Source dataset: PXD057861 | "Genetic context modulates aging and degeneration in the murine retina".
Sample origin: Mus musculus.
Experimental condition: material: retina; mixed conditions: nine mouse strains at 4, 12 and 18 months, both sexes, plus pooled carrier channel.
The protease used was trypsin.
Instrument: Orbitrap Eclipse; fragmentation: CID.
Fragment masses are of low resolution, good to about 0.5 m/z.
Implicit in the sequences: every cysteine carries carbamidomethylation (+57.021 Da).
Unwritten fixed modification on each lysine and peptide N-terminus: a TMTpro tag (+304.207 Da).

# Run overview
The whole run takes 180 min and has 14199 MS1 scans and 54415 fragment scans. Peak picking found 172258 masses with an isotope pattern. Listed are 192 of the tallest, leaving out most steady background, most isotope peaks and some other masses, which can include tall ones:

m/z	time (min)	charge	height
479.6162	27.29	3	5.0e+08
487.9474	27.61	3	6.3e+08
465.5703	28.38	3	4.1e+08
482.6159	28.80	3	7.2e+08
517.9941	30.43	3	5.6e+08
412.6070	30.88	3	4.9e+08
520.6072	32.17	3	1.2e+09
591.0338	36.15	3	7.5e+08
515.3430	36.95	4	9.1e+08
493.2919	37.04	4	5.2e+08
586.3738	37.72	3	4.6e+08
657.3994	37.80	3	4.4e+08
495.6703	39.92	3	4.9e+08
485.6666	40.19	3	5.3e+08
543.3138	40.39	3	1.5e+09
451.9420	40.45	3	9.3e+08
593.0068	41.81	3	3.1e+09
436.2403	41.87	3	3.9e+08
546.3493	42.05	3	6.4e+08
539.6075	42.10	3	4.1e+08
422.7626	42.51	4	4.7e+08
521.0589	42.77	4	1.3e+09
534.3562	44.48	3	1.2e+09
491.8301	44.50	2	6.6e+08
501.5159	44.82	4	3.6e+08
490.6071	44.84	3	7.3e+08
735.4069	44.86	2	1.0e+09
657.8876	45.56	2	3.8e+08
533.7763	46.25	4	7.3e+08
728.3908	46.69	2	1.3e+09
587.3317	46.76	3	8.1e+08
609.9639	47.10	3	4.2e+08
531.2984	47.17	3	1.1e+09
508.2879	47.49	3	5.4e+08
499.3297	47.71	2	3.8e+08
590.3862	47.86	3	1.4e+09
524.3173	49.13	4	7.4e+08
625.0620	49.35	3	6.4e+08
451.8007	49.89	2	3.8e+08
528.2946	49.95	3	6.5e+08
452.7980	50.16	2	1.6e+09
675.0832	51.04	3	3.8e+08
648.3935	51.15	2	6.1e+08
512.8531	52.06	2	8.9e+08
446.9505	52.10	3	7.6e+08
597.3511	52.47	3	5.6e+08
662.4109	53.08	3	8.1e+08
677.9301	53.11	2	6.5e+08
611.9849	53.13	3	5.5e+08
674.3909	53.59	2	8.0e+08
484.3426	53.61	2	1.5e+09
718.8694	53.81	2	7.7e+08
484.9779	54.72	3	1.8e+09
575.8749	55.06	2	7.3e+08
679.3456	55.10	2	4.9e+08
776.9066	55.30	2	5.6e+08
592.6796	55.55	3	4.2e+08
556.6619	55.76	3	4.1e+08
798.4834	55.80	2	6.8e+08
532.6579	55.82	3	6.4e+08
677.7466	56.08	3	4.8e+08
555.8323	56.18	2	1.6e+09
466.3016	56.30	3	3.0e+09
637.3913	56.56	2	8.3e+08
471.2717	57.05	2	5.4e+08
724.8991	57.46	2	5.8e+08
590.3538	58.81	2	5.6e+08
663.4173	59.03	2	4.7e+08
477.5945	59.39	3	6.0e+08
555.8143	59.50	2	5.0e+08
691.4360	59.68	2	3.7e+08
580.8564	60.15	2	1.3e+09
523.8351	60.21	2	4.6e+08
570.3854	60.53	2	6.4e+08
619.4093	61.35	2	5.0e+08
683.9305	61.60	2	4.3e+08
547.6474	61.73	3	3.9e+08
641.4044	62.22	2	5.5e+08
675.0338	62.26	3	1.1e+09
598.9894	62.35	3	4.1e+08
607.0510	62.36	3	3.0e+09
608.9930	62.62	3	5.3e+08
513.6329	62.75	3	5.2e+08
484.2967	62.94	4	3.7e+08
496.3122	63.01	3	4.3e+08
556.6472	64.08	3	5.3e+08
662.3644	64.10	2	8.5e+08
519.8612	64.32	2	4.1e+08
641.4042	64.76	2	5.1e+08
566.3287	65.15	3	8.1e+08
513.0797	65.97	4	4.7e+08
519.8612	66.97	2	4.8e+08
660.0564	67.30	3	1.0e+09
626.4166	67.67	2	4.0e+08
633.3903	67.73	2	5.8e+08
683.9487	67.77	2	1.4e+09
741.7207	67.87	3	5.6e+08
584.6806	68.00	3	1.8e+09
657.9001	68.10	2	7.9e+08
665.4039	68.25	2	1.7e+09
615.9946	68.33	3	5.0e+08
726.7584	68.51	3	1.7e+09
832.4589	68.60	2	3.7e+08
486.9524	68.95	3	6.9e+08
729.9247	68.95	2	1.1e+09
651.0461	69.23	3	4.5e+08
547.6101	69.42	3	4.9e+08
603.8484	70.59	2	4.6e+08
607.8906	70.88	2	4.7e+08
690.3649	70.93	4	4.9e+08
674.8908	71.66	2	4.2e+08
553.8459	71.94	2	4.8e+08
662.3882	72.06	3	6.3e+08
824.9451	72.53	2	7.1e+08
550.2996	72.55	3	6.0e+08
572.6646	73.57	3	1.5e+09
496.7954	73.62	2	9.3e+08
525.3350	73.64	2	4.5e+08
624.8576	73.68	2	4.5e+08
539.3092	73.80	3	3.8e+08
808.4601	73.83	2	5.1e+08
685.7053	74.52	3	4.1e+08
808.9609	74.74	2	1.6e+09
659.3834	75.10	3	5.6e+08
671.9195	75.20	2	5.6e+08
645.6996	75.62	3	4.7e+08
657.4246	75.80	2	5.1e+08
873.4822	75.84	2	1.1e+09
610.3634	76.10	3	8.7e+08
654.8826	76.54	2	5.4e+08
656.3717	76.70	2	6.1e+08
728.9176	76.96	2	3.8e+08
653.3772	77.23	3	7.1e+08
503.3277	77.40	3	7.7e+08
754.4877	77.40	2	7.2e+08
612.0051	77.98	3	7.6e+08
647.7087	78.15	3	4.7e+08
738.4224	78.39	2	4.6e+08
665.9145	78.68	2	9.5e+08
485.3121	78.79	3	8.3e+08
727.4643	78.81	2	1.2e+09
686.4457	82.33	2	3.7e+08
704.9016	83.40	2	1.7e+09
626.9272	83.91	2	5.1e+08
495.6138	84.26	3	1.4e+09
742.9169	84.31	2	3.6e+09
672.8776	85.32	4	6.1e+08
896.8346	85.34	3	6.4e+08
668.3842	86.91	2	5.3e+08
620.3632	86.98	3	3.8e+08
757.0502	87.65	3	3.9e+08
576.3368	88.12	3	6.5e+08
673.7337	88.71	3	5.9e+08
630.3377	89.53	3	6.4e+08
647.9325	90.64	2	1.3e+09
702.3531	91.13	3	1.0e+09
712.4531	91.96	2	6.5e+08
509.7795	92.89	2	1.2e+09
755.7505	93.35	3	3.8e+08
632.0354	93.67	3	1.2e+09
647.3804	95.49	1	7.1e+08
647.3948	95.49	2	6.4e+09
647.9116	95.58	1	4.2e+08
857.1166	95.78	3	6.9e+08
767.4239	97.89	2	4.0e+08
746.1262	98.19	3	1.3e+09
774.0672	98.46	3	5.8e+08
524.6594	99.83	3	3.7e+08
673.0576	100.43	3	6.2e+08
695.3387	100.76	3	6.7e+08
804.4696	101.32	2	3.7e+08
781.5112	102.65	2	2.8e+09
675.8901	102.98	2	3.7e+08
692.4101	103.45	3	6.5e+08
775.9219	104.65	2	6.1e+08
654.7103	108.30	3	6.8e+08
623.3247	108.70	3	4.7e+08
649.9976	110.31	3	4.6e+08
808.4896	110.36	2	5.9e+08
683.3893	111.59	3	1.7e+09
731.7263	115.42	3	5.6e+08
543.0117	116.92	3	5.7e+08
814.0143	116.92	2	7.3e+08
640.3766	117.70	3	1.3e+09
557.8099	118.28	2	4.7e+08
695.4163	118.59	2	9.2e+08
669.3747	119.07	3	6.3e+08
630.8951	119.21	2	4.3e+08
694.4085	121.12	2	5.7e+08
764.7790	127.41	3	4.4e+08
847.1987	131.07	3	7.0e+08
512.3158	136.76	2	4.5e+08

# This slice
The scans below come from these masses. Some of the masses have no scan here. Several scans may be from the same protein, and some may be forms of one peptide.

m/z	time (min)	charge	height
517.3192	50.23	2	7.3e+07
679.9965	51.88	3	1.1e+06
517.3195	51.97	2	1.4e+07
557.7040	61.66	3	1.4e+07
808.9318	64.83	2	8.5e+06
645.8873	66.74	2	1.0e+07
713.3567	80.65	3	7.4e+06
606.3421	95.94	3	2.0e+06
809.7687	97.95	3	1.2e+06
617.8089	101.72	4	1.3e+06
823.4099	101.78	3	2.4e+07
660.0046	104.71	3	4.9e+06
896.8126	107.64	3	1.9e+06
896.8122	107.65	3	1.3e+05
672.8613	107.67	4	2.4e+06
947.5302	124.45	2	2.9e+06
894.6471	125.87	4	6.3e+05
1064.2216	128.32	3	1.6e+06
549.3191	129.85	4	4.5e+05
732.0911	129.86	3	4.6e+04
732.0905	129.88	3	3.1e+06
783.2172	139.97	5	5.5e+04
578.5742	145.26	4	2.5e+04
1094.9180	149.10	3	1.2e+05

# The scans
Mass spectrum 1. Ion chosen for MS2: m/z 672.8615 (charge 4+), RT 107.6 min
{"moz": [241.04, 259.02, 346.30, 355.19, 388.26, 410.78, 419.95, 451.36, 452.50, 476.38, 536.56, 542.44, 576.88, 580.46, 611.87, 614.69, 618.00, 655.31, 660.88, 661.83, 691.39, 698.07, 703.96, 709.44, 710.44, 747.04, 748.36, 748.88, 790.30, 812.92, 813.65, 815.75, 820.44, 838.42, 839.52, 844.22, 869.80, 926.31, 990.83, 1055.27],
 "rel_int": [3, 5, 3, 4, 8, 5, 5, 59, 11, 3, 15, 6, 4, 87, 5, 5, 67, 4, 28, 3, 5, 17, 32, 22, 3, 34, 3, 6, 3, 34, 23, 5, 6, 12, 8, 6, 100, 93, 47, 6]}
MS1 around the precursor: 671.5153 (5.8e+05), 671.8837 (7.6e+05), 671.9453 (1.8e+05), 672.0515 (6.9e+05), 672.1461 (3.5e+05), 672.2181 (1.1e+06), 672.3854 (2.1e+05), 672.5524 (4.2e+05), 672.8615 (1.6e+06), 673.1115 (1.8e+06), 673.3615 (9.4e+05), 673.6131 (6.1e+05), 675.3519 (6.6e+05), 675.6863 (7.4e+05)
Assignment: RFEETGQELTELLEEEK (firm, 99%)
Source protein: ADP-ribosylation factor-like protein 3 (Arl3, Q9WUL7)
Annotated peaks:
- y1, 451.36
- y3, 709.44
- y3^2+, 355.19
- y4, 838.42
- y4^2+, 419.95
- y5^2+, 476.38
- b7^2+, 576.88
- b9^2+, 698.07
- b10^2+, 748.36
- b11^2+, 812.92
- b12^2+, 869.80
- b13^2+, 926.31
- b14^2+, 990.83
- b15^2+, 1055.27
- y3-H2O, 691.39
- y4-H2O, 820.44
- y2 or a2, 580.46
- y1 iso1, 452.50
- y3 iso1, 710.44
- y4 iso1, 839.52

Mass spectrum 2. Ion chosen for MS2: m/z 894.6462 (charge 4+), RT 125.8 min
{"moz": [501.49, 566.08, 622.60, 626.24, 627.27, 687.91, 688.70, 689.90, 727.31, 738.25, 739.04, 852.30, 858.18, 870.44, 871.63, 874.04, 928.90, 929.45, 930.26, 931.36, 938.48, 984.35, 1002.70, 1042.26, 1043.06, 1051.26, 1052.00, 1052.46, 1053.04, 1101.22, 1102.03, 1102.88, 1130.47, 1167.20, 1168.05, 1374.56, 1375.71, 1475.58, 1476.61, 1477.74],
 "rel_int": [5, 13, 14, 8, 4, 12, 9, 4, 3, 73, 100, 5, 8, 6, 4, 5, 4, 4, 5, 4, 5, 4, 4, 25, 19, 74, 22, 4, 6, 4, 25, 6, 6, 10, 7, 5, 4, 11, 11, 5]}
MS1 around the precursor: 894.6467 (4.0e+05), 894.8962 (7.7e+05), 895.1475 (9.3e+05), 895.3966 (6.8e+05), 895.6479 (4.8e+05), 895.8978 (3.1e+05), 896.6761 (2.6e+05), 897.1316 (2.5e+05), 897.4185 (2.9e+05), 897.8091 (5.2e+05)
Assignment: CEYLMELMTPAACPEPPPEAPSDGDHDEL (good, 90%)
Source protein: Glucosidase 2 subunit beta (Prkcsh, O08795)
Annotated peaks:
- y9, 984.35
- y14^2+, 738.25
- y19^2+, 1002.70
- y22^2+, 1167.20
- b4, 870.44
- b6, 1130.47
- b7^2+, 622.60
- b8, 1374.56
- b8^2+, 687.91
- b4-H2O, 852.30
- a2 or b6^2+, 566.08
- b15-H2O^2+ or y20-H2O^2+, 1042.26
- b15^2+ or y20^2+, 1051.26
- y14 or b9, 1475.58
- b4 iso1, 871.63
- b8 iso1, 1375.71

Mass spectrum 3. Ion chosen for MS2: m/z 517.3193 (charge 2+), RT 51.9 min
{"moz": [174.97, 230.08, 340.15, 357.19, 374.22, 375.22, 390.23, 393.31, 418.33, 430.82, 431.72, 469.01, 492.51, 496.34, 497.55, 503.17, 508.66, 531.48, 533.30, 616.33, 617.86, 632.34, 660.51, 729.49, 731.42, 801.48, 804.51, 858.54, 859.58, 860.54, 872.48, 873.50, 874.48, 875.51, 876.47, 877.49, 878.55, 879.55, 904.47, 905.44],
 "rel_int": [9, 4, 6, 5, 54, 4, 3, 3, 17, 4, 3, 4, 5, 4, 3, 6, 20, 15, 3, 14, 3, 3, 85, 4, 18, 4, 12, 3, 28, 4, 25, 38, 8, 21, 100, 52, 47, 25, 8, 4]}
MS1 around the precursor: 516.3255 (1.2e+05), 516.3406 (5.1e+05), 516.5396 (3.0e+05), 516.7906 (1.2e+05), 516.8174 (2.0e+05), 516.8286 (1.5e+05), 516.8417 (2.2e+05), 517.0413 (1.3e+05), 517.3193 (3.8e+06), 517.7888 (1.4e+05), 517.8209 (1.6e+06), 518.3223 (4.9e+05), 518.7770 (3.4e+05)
Assignment: LLEAAGR (firm, 98%)
Source protein: Cation channel sperm-associated targeting subunit tau (C2cd6, A0A5F8MPU3)
Annotated peaks:
- y1, 174.97
- y4, 374.22
- y5, 503.17
- y6, 616.33
- b1, 418.33
- b2, 531.48
- b3, 660.51
- b4, 731.42
- b6, 859.58
- y4-NH3, 357.19
- a1, 390.23
- a3, 632.34
- precursor-H2O^2+, 508.66
- y4 iso1, 375.22
- b6 iso1, 860.54

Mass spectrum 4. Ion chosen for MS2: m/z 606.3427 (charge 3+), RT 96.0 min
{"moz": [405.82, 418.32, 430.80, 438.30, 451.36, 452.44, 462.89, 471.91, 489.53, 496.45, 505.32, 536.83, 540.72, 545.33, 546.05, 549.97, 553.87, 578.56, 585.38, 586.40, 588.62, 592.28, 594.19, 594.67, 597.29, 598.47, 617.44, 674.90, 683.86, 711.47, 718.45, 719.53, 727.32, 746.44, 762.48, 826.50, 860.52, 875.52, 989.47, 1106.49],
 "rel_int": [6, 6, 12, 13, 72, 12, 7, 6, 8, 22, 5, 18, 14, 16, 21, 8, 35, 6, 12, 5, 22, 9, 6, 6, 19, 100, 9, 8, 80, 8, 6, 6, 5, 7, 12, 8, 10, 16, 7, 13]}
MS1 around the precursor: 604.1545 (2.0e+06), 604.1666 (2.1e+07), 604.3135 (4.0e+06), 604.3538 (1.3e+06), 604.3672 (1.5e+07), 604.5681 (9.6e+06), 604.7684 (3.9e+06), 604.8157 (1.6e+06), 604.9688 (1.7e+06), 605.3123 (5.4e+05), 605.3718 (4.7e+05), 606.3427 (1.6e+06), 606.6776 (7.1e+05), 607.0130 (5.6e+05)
Assignment: LAQENMDLFK (firm, 99%)
Source protein: Catenin alpha-1 (Ctnna1, P26231)
Annotated peaks:
- y1, 451.36
- y2, 598.47
- y3, 711.47
- y4, 826.50
- b1, 418.32
- b3, 617.44
- b4, 746.44
- b5, 860.52
- b5^2+, 430.80
- b6^2+, 496.45
- b7, 1106.49
- b7^2+, 553.87
- b9^2+, 683.86
- b9-H2O^2+, 674.90
- a4, 718.45
- y1 iso1, 452.44

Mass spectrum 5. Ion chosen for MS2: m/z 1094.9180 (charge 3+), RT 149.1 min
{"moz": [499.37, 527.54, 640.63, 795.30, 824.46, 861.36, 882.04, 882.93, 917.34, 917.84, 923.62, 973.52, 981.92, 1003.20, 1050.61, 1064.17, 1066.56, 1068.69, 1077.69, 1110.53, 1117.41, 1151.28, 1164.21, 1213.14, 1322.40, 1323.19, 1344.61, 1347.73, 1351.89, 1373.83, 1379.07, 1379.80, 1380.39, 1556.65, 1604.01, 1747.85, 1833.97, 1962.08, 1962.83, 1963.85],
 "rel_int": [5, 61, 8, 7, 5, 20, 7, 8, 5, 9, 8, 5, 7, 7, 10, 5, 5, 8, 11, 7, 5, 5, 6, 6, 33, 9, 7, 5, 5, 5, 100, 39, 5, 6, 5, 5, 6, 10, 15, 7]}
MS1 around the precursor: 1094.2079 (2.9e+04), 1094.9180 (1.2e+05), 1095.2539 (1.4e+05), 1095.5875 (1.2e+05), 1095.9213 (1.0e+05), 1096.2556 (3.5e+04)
Assignment: QEYVELGDQQLLLQPGDEVAIIPPISGG (good, 90%)
Source protein: Molybdopterin synthase sulfur carrier subunit (Mocs2, Q9Z224)
Annotated peaks:
- y6, 527.54
- y7, 640.63
- y10, 923.62
- b6, 1066.56
- b12^2+, 861.36
- b13, 1833.97
- b13^2+, 917.84
- b14, 1962.08
- b14^2+, 981.92
- b21^2+, 1322.40
- b22^2+, 1379.07

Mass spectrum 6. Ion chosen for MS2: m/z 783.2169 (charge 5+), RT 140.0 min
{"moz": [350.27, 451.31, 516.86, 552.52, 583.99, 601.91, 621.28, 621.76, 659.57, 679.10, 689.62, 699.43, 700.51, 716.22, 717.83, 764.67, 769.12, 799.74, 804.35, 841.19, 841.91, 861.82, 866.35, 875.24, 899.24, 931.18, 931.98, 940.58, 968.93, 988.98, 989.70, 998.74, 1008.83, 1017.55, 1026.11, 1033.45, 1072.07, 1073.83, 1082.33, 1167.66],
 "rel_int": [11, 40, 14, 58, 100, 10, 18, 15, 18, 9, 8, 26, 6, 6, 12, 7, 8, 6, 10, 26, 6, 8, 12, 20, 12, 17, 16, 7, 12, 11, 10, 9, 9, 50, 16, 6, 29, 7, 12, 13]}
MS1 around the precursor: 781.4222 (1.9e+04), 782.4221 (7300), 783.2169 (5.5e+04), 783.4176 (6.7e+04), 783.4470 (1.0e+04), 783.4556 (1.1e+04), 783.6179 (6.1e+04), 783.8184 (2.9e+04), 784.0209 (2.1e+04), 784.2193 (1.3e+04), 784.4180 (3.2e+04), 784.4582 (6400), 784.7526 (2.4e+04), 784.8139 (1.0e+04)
Assignment: DVVAVIMAVNKLDGPCFTSEDEDVFTK (good, 90%)
Source protein: Rod cGMP-specific 3',5'-cyclic phosphodiesterase subunit beta (Pde6b, P23440)
Annotated peaks:
- y1, 451.31
- y2, 552.52
- y3, 699.43
- y3^2+, 350.27
- y14^2+, 968.93
- y15^2+, 1026.11
- y16^2+, 1082.33
- b4, 689.62
- b7^2+, 516.86
- b9^2+, 601.91
- b11^2+, 875.24
- b13^2+, 988.98
- b14^2+, 1017.55
- b14-H2O^2+, 1008.83
- y3 iso1, 700.51

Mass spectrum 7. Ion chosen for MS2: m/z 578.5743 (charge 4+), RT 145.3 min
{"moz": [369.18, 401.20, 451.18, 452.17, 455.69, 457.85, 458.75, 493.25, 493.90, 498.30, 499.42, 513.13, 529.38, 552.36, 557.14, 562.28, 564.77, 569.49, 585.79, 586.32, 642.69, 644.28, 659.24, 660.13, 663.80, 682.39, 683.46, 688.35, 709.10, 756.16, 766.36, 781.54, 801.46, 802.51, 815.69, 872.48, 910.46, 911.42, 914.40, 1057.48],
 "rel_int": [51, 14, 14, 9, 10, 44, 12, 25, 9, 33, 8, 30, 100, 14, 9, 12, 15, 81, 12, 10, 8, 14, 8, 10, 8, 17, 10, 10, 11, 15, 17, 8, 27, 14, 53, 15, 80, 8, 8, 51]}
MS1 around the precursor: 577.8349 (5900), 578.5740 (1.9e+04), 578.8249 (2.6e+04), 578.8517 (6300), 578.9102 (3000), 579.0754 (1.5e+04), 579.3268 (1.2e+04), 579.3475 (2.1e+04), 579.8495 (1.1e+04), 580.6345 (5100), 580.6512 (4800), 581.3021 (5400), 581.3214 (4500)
Assignment: YGYLLANAFVNVLAEPPR (firm, 99%)
Source protein: Neuronal cell adhesion molecule (Nrcam, Q810U4)
Annotated peaks:
- y3, 369.18
- y4, 498.30
- y5, 569.49
- y6, 682.39
- y7, 781.54
- y12^2+, 663.80
- y14^2+, 756.16
- b3, 688.35
- b4, 801.46
- b5, 914.40
- b5^2+, 457.85
- b9^2+, 659.24
- b10^2+, 709.10
- b12^2+, 815.69
- b13^2+, 872.48
- y5-NH3, 552.36
- y10-H2O^2+, 562.28
- y4 iso1, 499.42
- b4 iso1, 802.51

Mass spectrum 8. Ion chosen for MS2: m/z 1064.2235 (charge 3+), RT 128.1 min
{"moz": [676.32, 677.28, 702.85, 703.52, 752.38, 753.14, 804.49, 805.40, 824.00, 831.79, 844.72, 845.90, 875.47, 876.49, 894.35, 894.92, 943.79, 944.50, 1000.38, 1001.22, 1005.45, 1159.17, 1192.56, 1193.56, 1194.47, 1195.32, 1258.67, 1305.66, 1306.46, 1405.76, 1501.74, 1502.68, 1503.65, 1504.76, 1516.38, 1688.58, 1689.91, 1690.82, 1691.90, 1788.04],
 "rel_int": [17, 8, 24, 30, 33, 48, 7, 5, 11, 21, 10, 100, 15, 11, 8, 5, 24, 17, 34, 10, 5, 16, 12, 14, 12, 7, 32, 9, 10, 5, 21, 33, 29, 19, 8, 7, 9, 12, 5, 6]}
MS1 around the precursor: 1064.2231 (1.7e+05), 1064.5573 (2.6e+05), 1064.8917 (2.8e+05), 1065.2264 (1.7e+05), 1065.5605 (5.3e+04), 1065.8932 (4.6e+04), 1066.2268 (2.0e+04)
Assignment: EKEFFDVWPVLMGEAQPYSGPR (good, 90%)
Source protein: Rod cGMP-specific 3',5'-cyclic phosphodiesterase subunit beta (Pde6b, P23440)
Annotated peaks:
- y6, 676.32
- y7, 804.49
- y8, 875.47
- y11, 1192.56
- y12, 1305.66
- y14, 1501.74
- y15^2+, 844.72
- b7^2+, 752.38
- b8, 1689.91
- b8^2+, 845.90
- b10^2+, 943.79
- b11^2+, 1000.38
- b17^2+, 1306.46
- y13^2+ or b6^2+, 702.85
- y16^2+ or b9^2+, 894.35
- y6 iso1, 677.28
- y7 iso1, 805.40

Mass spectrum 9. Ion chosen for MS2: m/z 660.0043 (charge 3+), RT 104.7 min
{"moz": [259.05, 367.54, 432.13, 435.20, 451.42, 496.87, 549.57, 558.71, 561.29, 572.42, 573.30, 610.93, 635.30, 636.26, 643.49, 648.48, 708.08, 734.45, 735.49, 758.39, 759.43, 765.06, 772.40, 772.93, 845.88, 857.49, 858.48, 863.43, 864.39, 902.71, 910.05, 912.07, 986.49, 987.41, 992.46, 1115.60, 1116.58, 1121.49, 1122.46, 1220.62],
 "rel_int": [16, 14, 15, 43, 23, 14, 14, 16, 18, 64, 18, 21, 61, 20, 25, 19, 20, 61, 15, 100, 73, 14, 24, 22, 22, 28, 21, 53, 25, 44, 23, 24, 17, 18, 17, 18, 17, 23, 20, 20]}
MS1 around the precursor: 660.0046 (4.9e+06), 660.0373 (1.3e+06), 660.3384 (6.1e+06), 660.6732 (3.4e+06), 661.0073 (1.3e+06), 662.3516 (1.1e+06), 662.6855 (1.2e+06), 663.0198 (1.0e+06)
Assignment: ESNVEEEVWHFLR (firm, 99%)
Source protein: Inorganic pyrophosphatase 2, mitochondrial (Ppa2, Q91VM9)
Annotated peaks:
- y3, 435.20
- y4, 572.42
- y5, 758.39
- y6, 857.49
- y7, 986.49
- y8, 1115.60
- y8^2+, 558.71
- b3, 635.30
- b4, 734.45
- b5, 863.43
- b6, 992.46
- b6^2+, 496.87
- b7, 1121.49
- b7^2+, 561.29
- b8, 1220.62
- b8^2+, 610.93
- b10^2+, 772.40
- b11^2+, 845.88
- b12^2+, 902.71
- y4 iso1, 573.30
- b3 iso1, 636.26
- b4 iso1, 735.49
- b5 iso1, 864.39
- b7 iso1, 1122.46

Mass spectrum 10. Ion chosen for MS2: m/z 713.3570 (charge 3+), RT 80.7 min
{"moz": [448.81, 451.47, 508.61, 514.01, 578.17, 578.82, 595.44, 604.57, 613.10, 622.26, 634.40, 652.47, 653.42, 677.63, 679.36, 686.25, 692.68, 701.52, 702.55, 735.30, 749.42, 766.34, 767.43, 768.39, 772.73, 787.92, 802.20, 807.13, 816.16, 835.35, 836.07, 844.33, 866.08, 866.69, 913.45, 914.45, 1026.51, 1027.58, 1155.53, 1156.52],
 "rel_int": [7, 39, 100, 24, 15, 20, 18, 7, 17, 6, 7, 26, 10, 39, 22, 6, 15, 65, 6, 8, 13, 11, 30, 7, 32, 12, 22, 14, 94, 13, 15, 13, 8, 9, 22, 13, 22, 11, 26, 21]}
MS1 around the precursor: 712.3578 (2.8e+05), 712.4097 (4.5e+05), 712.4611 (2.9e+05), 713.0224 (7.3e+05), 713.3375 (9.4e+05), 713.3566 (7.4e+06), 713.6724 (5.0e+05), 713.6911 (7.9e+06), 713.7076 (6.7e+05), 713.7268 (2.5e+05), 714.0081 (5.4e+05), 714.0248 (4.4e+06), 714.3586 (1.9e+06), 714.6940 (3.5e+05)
Assignment: CDVSFLESEDGSGK (firm, 99%)
Source protein: Hexokinase-2 (Hk2, O08528)
Annotated peaks:
- y1, 451.47
- y2, 508.61
- y3, 595.44
- y4, 652.47
- y5, 767.43
- y6^2+, 448.81
- b3, 679.36
- b4, 766.34
- b5, 913.45
- b6, 1026.51
- b6^2+, 514.01
- b7, 1155.53
- b8^2+, 622.26
- b9^2+, 686.25
- b11^2+, 772.73
- b12^2+, 816.16
- b13^2+, 844.33
- y4-H2O, 634.40
- y9-H2O^2+, 604.57
- b9-H2O^2+, 677.63
- b12-H2O^2+, 807.13
- b13-H2O^2+, 835.35
- b7^2+ or y3-NH3, 578.17
- b8-H2O^2+ or y9^2+, 613.10
- y4 iso1, 653.42
- y5 iso1, 768.39
- b5 iso1, 914.45
- b6 iso1, 1027.58
- b7 iso1, 1156.52

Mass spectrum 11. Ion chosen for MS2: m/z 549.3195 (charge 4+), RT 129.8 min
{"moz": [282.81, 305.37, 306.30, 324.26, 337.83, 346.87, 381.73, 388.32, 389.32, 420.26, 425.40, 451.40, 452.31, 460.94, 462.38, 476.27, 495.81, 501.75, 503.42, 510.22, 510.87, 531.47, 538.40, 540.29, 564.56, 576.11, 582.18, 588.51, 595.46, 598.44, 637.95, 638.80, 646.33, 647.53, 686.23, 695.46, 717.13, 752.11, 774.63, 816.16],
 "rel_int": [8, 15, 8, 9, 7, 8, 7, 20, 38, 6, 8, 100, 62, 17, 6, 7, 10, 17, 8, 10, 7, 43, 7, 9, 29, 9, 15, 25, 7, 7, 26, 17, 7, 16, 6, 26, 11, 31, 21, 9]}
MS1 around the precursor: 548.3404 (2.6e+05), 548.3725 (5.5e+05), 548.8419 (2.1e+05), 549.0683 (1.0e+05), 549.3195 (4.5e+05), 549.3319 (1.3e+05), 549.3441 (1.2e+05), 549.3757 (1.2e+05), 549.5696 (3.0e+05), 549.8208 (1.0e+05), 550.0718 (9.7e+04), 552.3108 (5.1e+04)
Assignment: DQVDSAVQELLQLK (firm, 99%)
Source protein: Bifunctional glutamate/proline--tRNA ligase (Eprs1, Q8CGC7)
Annotated peaks:
- y1, 451.40
- y2, 564.56
- y2^2+, 282.81
- y3^2+, 346.87
- y7^2+, 588.51
- y8^2+, 637.95
- y10^2+, 717.13
- y11^2+, 774.63
- b1, 420.26
- b3, 647.53
- b10^2+, 695.46
- b11^2+, 752.11
- b12^2+, 816.16
- b2-NH3, 531.47

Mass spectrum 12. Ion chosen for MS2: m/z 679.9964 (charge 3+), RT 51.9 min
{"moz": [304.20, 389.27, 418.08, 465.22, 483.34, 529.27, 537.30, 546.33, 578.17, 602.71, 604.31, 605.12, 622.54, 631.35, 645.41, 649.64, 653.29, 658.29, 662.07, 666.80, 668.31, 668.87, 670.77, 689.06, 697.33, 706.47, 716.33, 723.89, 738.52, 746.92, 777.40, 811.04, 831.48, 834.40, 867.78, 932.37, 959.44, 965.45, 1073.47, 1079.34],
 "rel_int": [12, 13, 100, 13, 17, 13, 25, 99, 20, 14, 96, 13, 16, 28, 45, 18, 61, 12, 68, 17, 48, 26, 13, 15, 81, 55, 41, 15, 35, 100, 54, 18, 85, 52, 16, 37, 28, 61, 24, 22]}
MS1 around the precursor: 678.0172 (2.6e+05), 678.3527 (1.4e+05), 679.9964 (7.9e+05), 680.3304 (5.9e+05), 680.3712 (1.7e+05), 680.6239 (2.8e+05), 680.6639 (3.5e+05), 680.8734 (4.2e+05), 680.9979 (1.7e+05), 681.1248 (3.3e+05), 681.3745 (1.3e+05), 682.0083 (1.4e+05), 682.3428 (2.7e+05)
Assignment: CLQAGMNQDAVQNER (firm, 99%)
Source protein: Photoreceptor-specific nuclear receptor (Nr2e3, Q9QXZ7)
Annotated peaks:
- y2, 304.20
- y3, 418.08
- y4, 546.33
- y5, 645.41
- y6, 716.33
- y7, 831.48
- y8, 959.44
- y9, 1073.47
- y9^2+, 537.30
- y10^2+, 602.71
- y11^2+, 631.35
- y12^2+, 666.80
- b1, 465.22
- b2, 578.17
- b3, 706.47
- b4, 777.40
- b4^2+, 389.27
- b5, 834.40
- b6, 965.45
- b6^2+, 483.34
- b7, 1079.34
- b8^2+, 604.31
- b9^2+, 662.07
- b10^2+, 697.33
- b11^2+, 746.92
- b12^2+, 811.04
- b13^2+, 867.78
- b14^2+, 932.37
- y4-NH3, 529.27

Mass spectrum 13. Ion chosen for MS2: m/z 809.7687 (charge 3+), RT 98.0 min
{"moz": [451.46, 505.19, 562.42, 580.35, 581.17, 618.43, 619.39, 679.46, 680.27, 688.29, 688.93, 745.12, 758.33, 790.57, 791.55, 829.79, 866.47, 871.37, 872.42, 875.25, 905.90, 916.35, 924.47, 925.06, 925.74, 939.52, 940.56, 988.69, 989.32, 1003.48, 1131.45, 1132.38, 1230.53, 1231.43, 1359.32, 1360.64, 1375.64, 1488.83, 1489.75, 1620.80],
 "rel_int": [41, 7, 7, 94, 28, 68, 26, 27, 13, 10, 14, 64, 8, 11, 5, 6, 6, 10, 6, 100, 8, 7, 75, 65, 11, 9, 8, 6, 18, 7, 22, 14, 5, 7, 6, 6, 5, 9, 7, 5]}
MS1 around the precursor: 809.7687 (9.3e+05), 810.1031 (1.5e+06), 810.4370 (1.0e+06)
Assignment: SLLPNSSQDELMEVEK (firm, 99%)
Source protein: Serine/arginine repetitive matrix protein 2 (Srrm2, Q8BTI8)
Annotated peaks:
- y1, 451.46
- y2, 580.35
- y3, 679.46
- y5, 939.52
- y13^2+, 905.90
- b3, 618.43
- b7, 1003.48
- b10, 1375.64
- b10^2+, 688.29
- b11, 1488.83
- b11^2+, 745.12
- b13^2+, 875.25
- b14^2+, 924.47
- b15^2+, 989.32
- y2-H2O, 562.42
- y4-H2O, 790.57
- y2 iso1, 581.17
- b3 iso1, 619.39
- y3 iso1, 680.27
- y4-H2O iso1, 791.55
- b11 iso1, 1489.75

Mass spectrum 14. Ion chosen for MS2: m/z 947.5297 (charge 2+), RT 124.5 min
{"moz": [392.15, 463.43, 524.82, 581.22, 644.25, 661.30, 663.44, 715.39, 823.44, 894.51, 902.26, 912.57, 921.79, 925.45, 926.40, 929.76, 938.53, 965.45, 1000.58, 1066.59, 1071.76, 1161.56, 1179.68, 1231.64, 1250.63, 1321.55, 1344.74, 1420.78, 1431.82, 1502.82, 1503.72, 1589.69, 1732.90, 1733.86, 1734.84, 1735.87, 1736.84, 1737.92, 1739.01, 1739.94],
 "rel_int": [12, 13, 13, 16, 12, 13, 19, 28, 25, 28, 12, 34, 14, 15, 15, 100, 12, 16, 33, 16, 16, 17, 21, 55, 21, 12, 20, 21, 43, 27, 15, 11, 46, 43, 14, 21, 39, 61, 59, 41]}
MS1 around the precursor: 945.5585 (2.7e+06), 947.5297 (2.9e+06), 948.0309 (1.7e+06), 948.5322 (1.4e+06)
Assignment: SASLCAATLAAVLWR (firm, 99%)
Source protein: Hexokinase-2 (Hk2, O08528)
Annotated peaks:
- y5, 644.25
- y6, 715.39
- y8, 929.76
- y9, 1000.58
- y10, 1071.76
- y11, 1231.64
- y12, 1344.74
- y13, 1431.82
- y14, 1502.82
- b1, 392.15
- b2, 463.43
- b4, 663.44
- b5, 823.44
- b6, 894.51
- b7, 965.45
- b8, 1066.59
- b9, 1179.68
- b10, 1250.63
- b12, 1420.78
- y8-NH3, 912.57
- b9-H2O, 1161.56
- precursor-H2O^2+, 938.53
- y14 iso1, 1503.72

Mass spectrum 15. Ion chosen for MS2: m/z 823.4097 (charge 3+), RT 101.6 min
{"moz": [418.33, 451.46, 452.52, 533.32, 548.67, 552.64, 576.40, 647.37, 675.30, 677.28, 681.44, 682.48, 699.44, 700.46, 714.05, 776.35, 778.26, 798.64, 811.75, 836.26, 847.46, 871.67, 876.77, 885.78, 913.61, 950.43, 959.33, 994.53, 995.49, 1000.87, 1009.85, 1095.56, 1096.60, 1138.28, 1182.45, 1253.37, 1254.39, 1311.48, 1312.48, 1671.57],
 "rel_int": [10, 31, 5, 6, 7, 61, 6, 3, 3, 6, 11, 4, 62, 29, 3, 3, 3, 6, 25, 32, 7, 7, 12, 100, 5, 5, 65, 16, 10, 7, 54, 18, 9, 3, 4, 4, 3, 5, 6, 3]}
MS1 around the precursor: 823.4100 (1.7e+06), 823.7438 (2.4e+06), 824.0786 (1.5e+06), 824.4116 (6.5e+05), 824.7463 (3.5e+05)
Compared with scan 6, this peptide measures about 1443.84 Da lighter. Shared peaks include scan 6's y1, y2 and y3.
Assignment: LDGPCFTSEDEDVFTK (firm, 99%)
Source protein: Rod cGMP-specific 3',5'-cyclic phosphodiesterase subunit beta (Pde6b, P23440)
Annotated peaks:
- y1, 451.46
- y2, 552.64
- y3, 699.44
- y4, 798.64
- y5, 913.61
- y11^2+, 811.75
- b1, 418.33
- b2, 533.32
- b5, 847.46
- b6, 994.53
- b7, 1095.56
- b10^2+, 714.05
- b11^2+, 778.26
- b12^2+, 836.26
- b13^2+, 885.78
- b14^2+, 959.33
- b15^2+, 1009.85
- y3-H2O, 681.44
- b9-H2O^2+, 647.37
- b13-H2O^2+ or b13-NH3^2+, 876.77
- y1 iso1, 452.52
- y3 iso1, 700.46
- b6 iso1, 995.49
- b7 iso1, 1096.60

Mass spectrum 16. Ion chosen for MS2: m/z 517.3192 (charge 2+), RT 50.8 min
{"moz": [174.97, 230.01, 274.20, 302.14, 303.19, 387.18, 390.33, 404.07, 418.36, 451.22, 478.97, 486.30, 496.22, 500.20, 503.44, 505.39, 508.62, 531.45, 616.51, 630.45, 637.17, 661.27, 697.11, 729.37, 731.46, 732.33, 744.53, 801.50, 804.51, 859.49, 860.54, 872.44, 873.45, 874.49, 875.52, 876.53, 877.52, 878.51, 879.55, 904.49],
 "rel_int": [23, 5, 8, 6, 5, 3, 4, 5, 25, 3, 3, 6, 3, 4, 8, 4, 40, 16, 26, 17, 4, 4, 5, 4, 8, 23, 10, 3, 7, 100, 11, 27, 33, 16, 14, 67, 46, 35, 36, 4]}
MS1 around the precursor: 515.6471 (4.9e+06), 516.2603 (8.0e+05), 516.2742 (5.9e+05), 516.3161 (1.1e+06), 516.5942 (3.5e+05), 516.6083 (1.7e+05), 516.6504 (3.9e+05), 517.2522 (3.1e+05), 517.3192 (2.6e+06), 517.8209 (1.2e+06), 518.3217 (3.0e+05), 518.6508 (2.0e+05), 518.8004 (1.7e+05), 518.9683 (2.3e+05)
Assignment: LLEAAGR (tentative, 40%) / LLSPGSR (tentative, 40%)
More than one peptide fits the precursor and some of the fragments.
Source protein: Cation channel sperm-associated targeting subunit tau (C2cd6, A0A5F8MPU3), if the peptide is right
Annotated peaks (top candidate):
- y1, 174.97
- y6, 616.51
- b1, 418.36
- b2, 531.45
- b4, 731.46
- b6, 859.49
- y5-NH3, 486.30
- a1, 390.33
- precursor-H2O^2+, 508.62
- b6 iso1, 860.54

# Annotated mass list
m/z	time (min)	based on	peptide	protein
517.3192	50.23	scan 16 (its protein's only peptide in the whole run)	LLEAAGR (only a guess)	C2cd6, if the peptide is right (rests on one peptide)
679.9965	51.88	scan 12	CLQAGMNQDAVQNER	Nr2e3
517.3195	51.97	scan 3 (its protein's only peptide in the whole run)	LLEAAGR	C2cd6 (rests on one peptide)
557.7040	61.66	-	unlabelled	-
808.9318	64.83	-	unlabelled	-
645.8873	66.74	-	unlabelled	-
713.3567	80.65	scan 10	CDVSFLESEDGSGK	Hk2
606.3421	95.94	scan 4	LAQENMDLFK	Ctnna1
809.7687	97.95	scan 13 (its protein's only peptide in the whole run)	SLLPNSSQDELMEVEK	Srrm2 (rests on one peptide)
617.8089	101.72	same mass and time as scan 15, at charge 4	LDGPCFTSEDEDVFTK	Pde6b
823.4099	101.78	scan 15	LDGPCFTSEDEDVFTK	Pde6b
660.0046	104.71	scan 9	ESNVEEEVWHFLR	Ppa2
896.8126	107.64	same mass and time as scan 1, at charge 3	RFEETGQELTELLEEEK	Arl3
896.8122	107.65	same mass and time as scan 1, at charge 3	RFEETGQELTELLEEEK	Arl3
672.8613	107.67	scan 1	RFEETGQELTELLEEEK	Arl3
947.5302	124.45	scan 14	SASLCAATLAAVLWR	Hk2
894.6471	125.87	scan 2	CEYLMELMTPAACPEPPPEAPSDGDHDEL	Prkcsh
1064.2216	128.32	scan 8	EKEFFDVWPVLMGEAQPYSGPR	Pde6b
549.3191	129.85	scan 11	DQVDSAVQELLQLK	Eprs1
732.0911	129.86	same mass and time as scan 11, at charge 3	DQVDSAVQELLQLK	Eprs1
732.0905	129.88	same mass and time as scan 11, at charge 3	DQVDSAVQELLQLK	Eprs1
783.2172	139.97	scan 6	DVVAVIMAVNKLDGPCFTSEDEDVFTK	Pde6b
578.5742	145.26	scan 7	YGYLLANAFVNVLAEPPR	Nrcam
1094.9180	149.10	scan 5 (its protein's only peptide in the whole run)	QEYVELGDQQLLLQPGDEVAIIPPISGG	Mocs2 (rests on one peptide)

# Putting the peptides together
- Scans 6, 8 and 15: 3 peptides of Rod cGMP-specific 3',5'-cyclic phosphodiesterase subunit beta (Pde6b, P23440). These scans cover residues 185-211 and 283-304 of its 856 residues.
- Scans 10 and 14: 2 peptides of Hexokinase-2 (Hk2, O08528). These scans cover residues 382-396 and 886-899 of its 917 residues.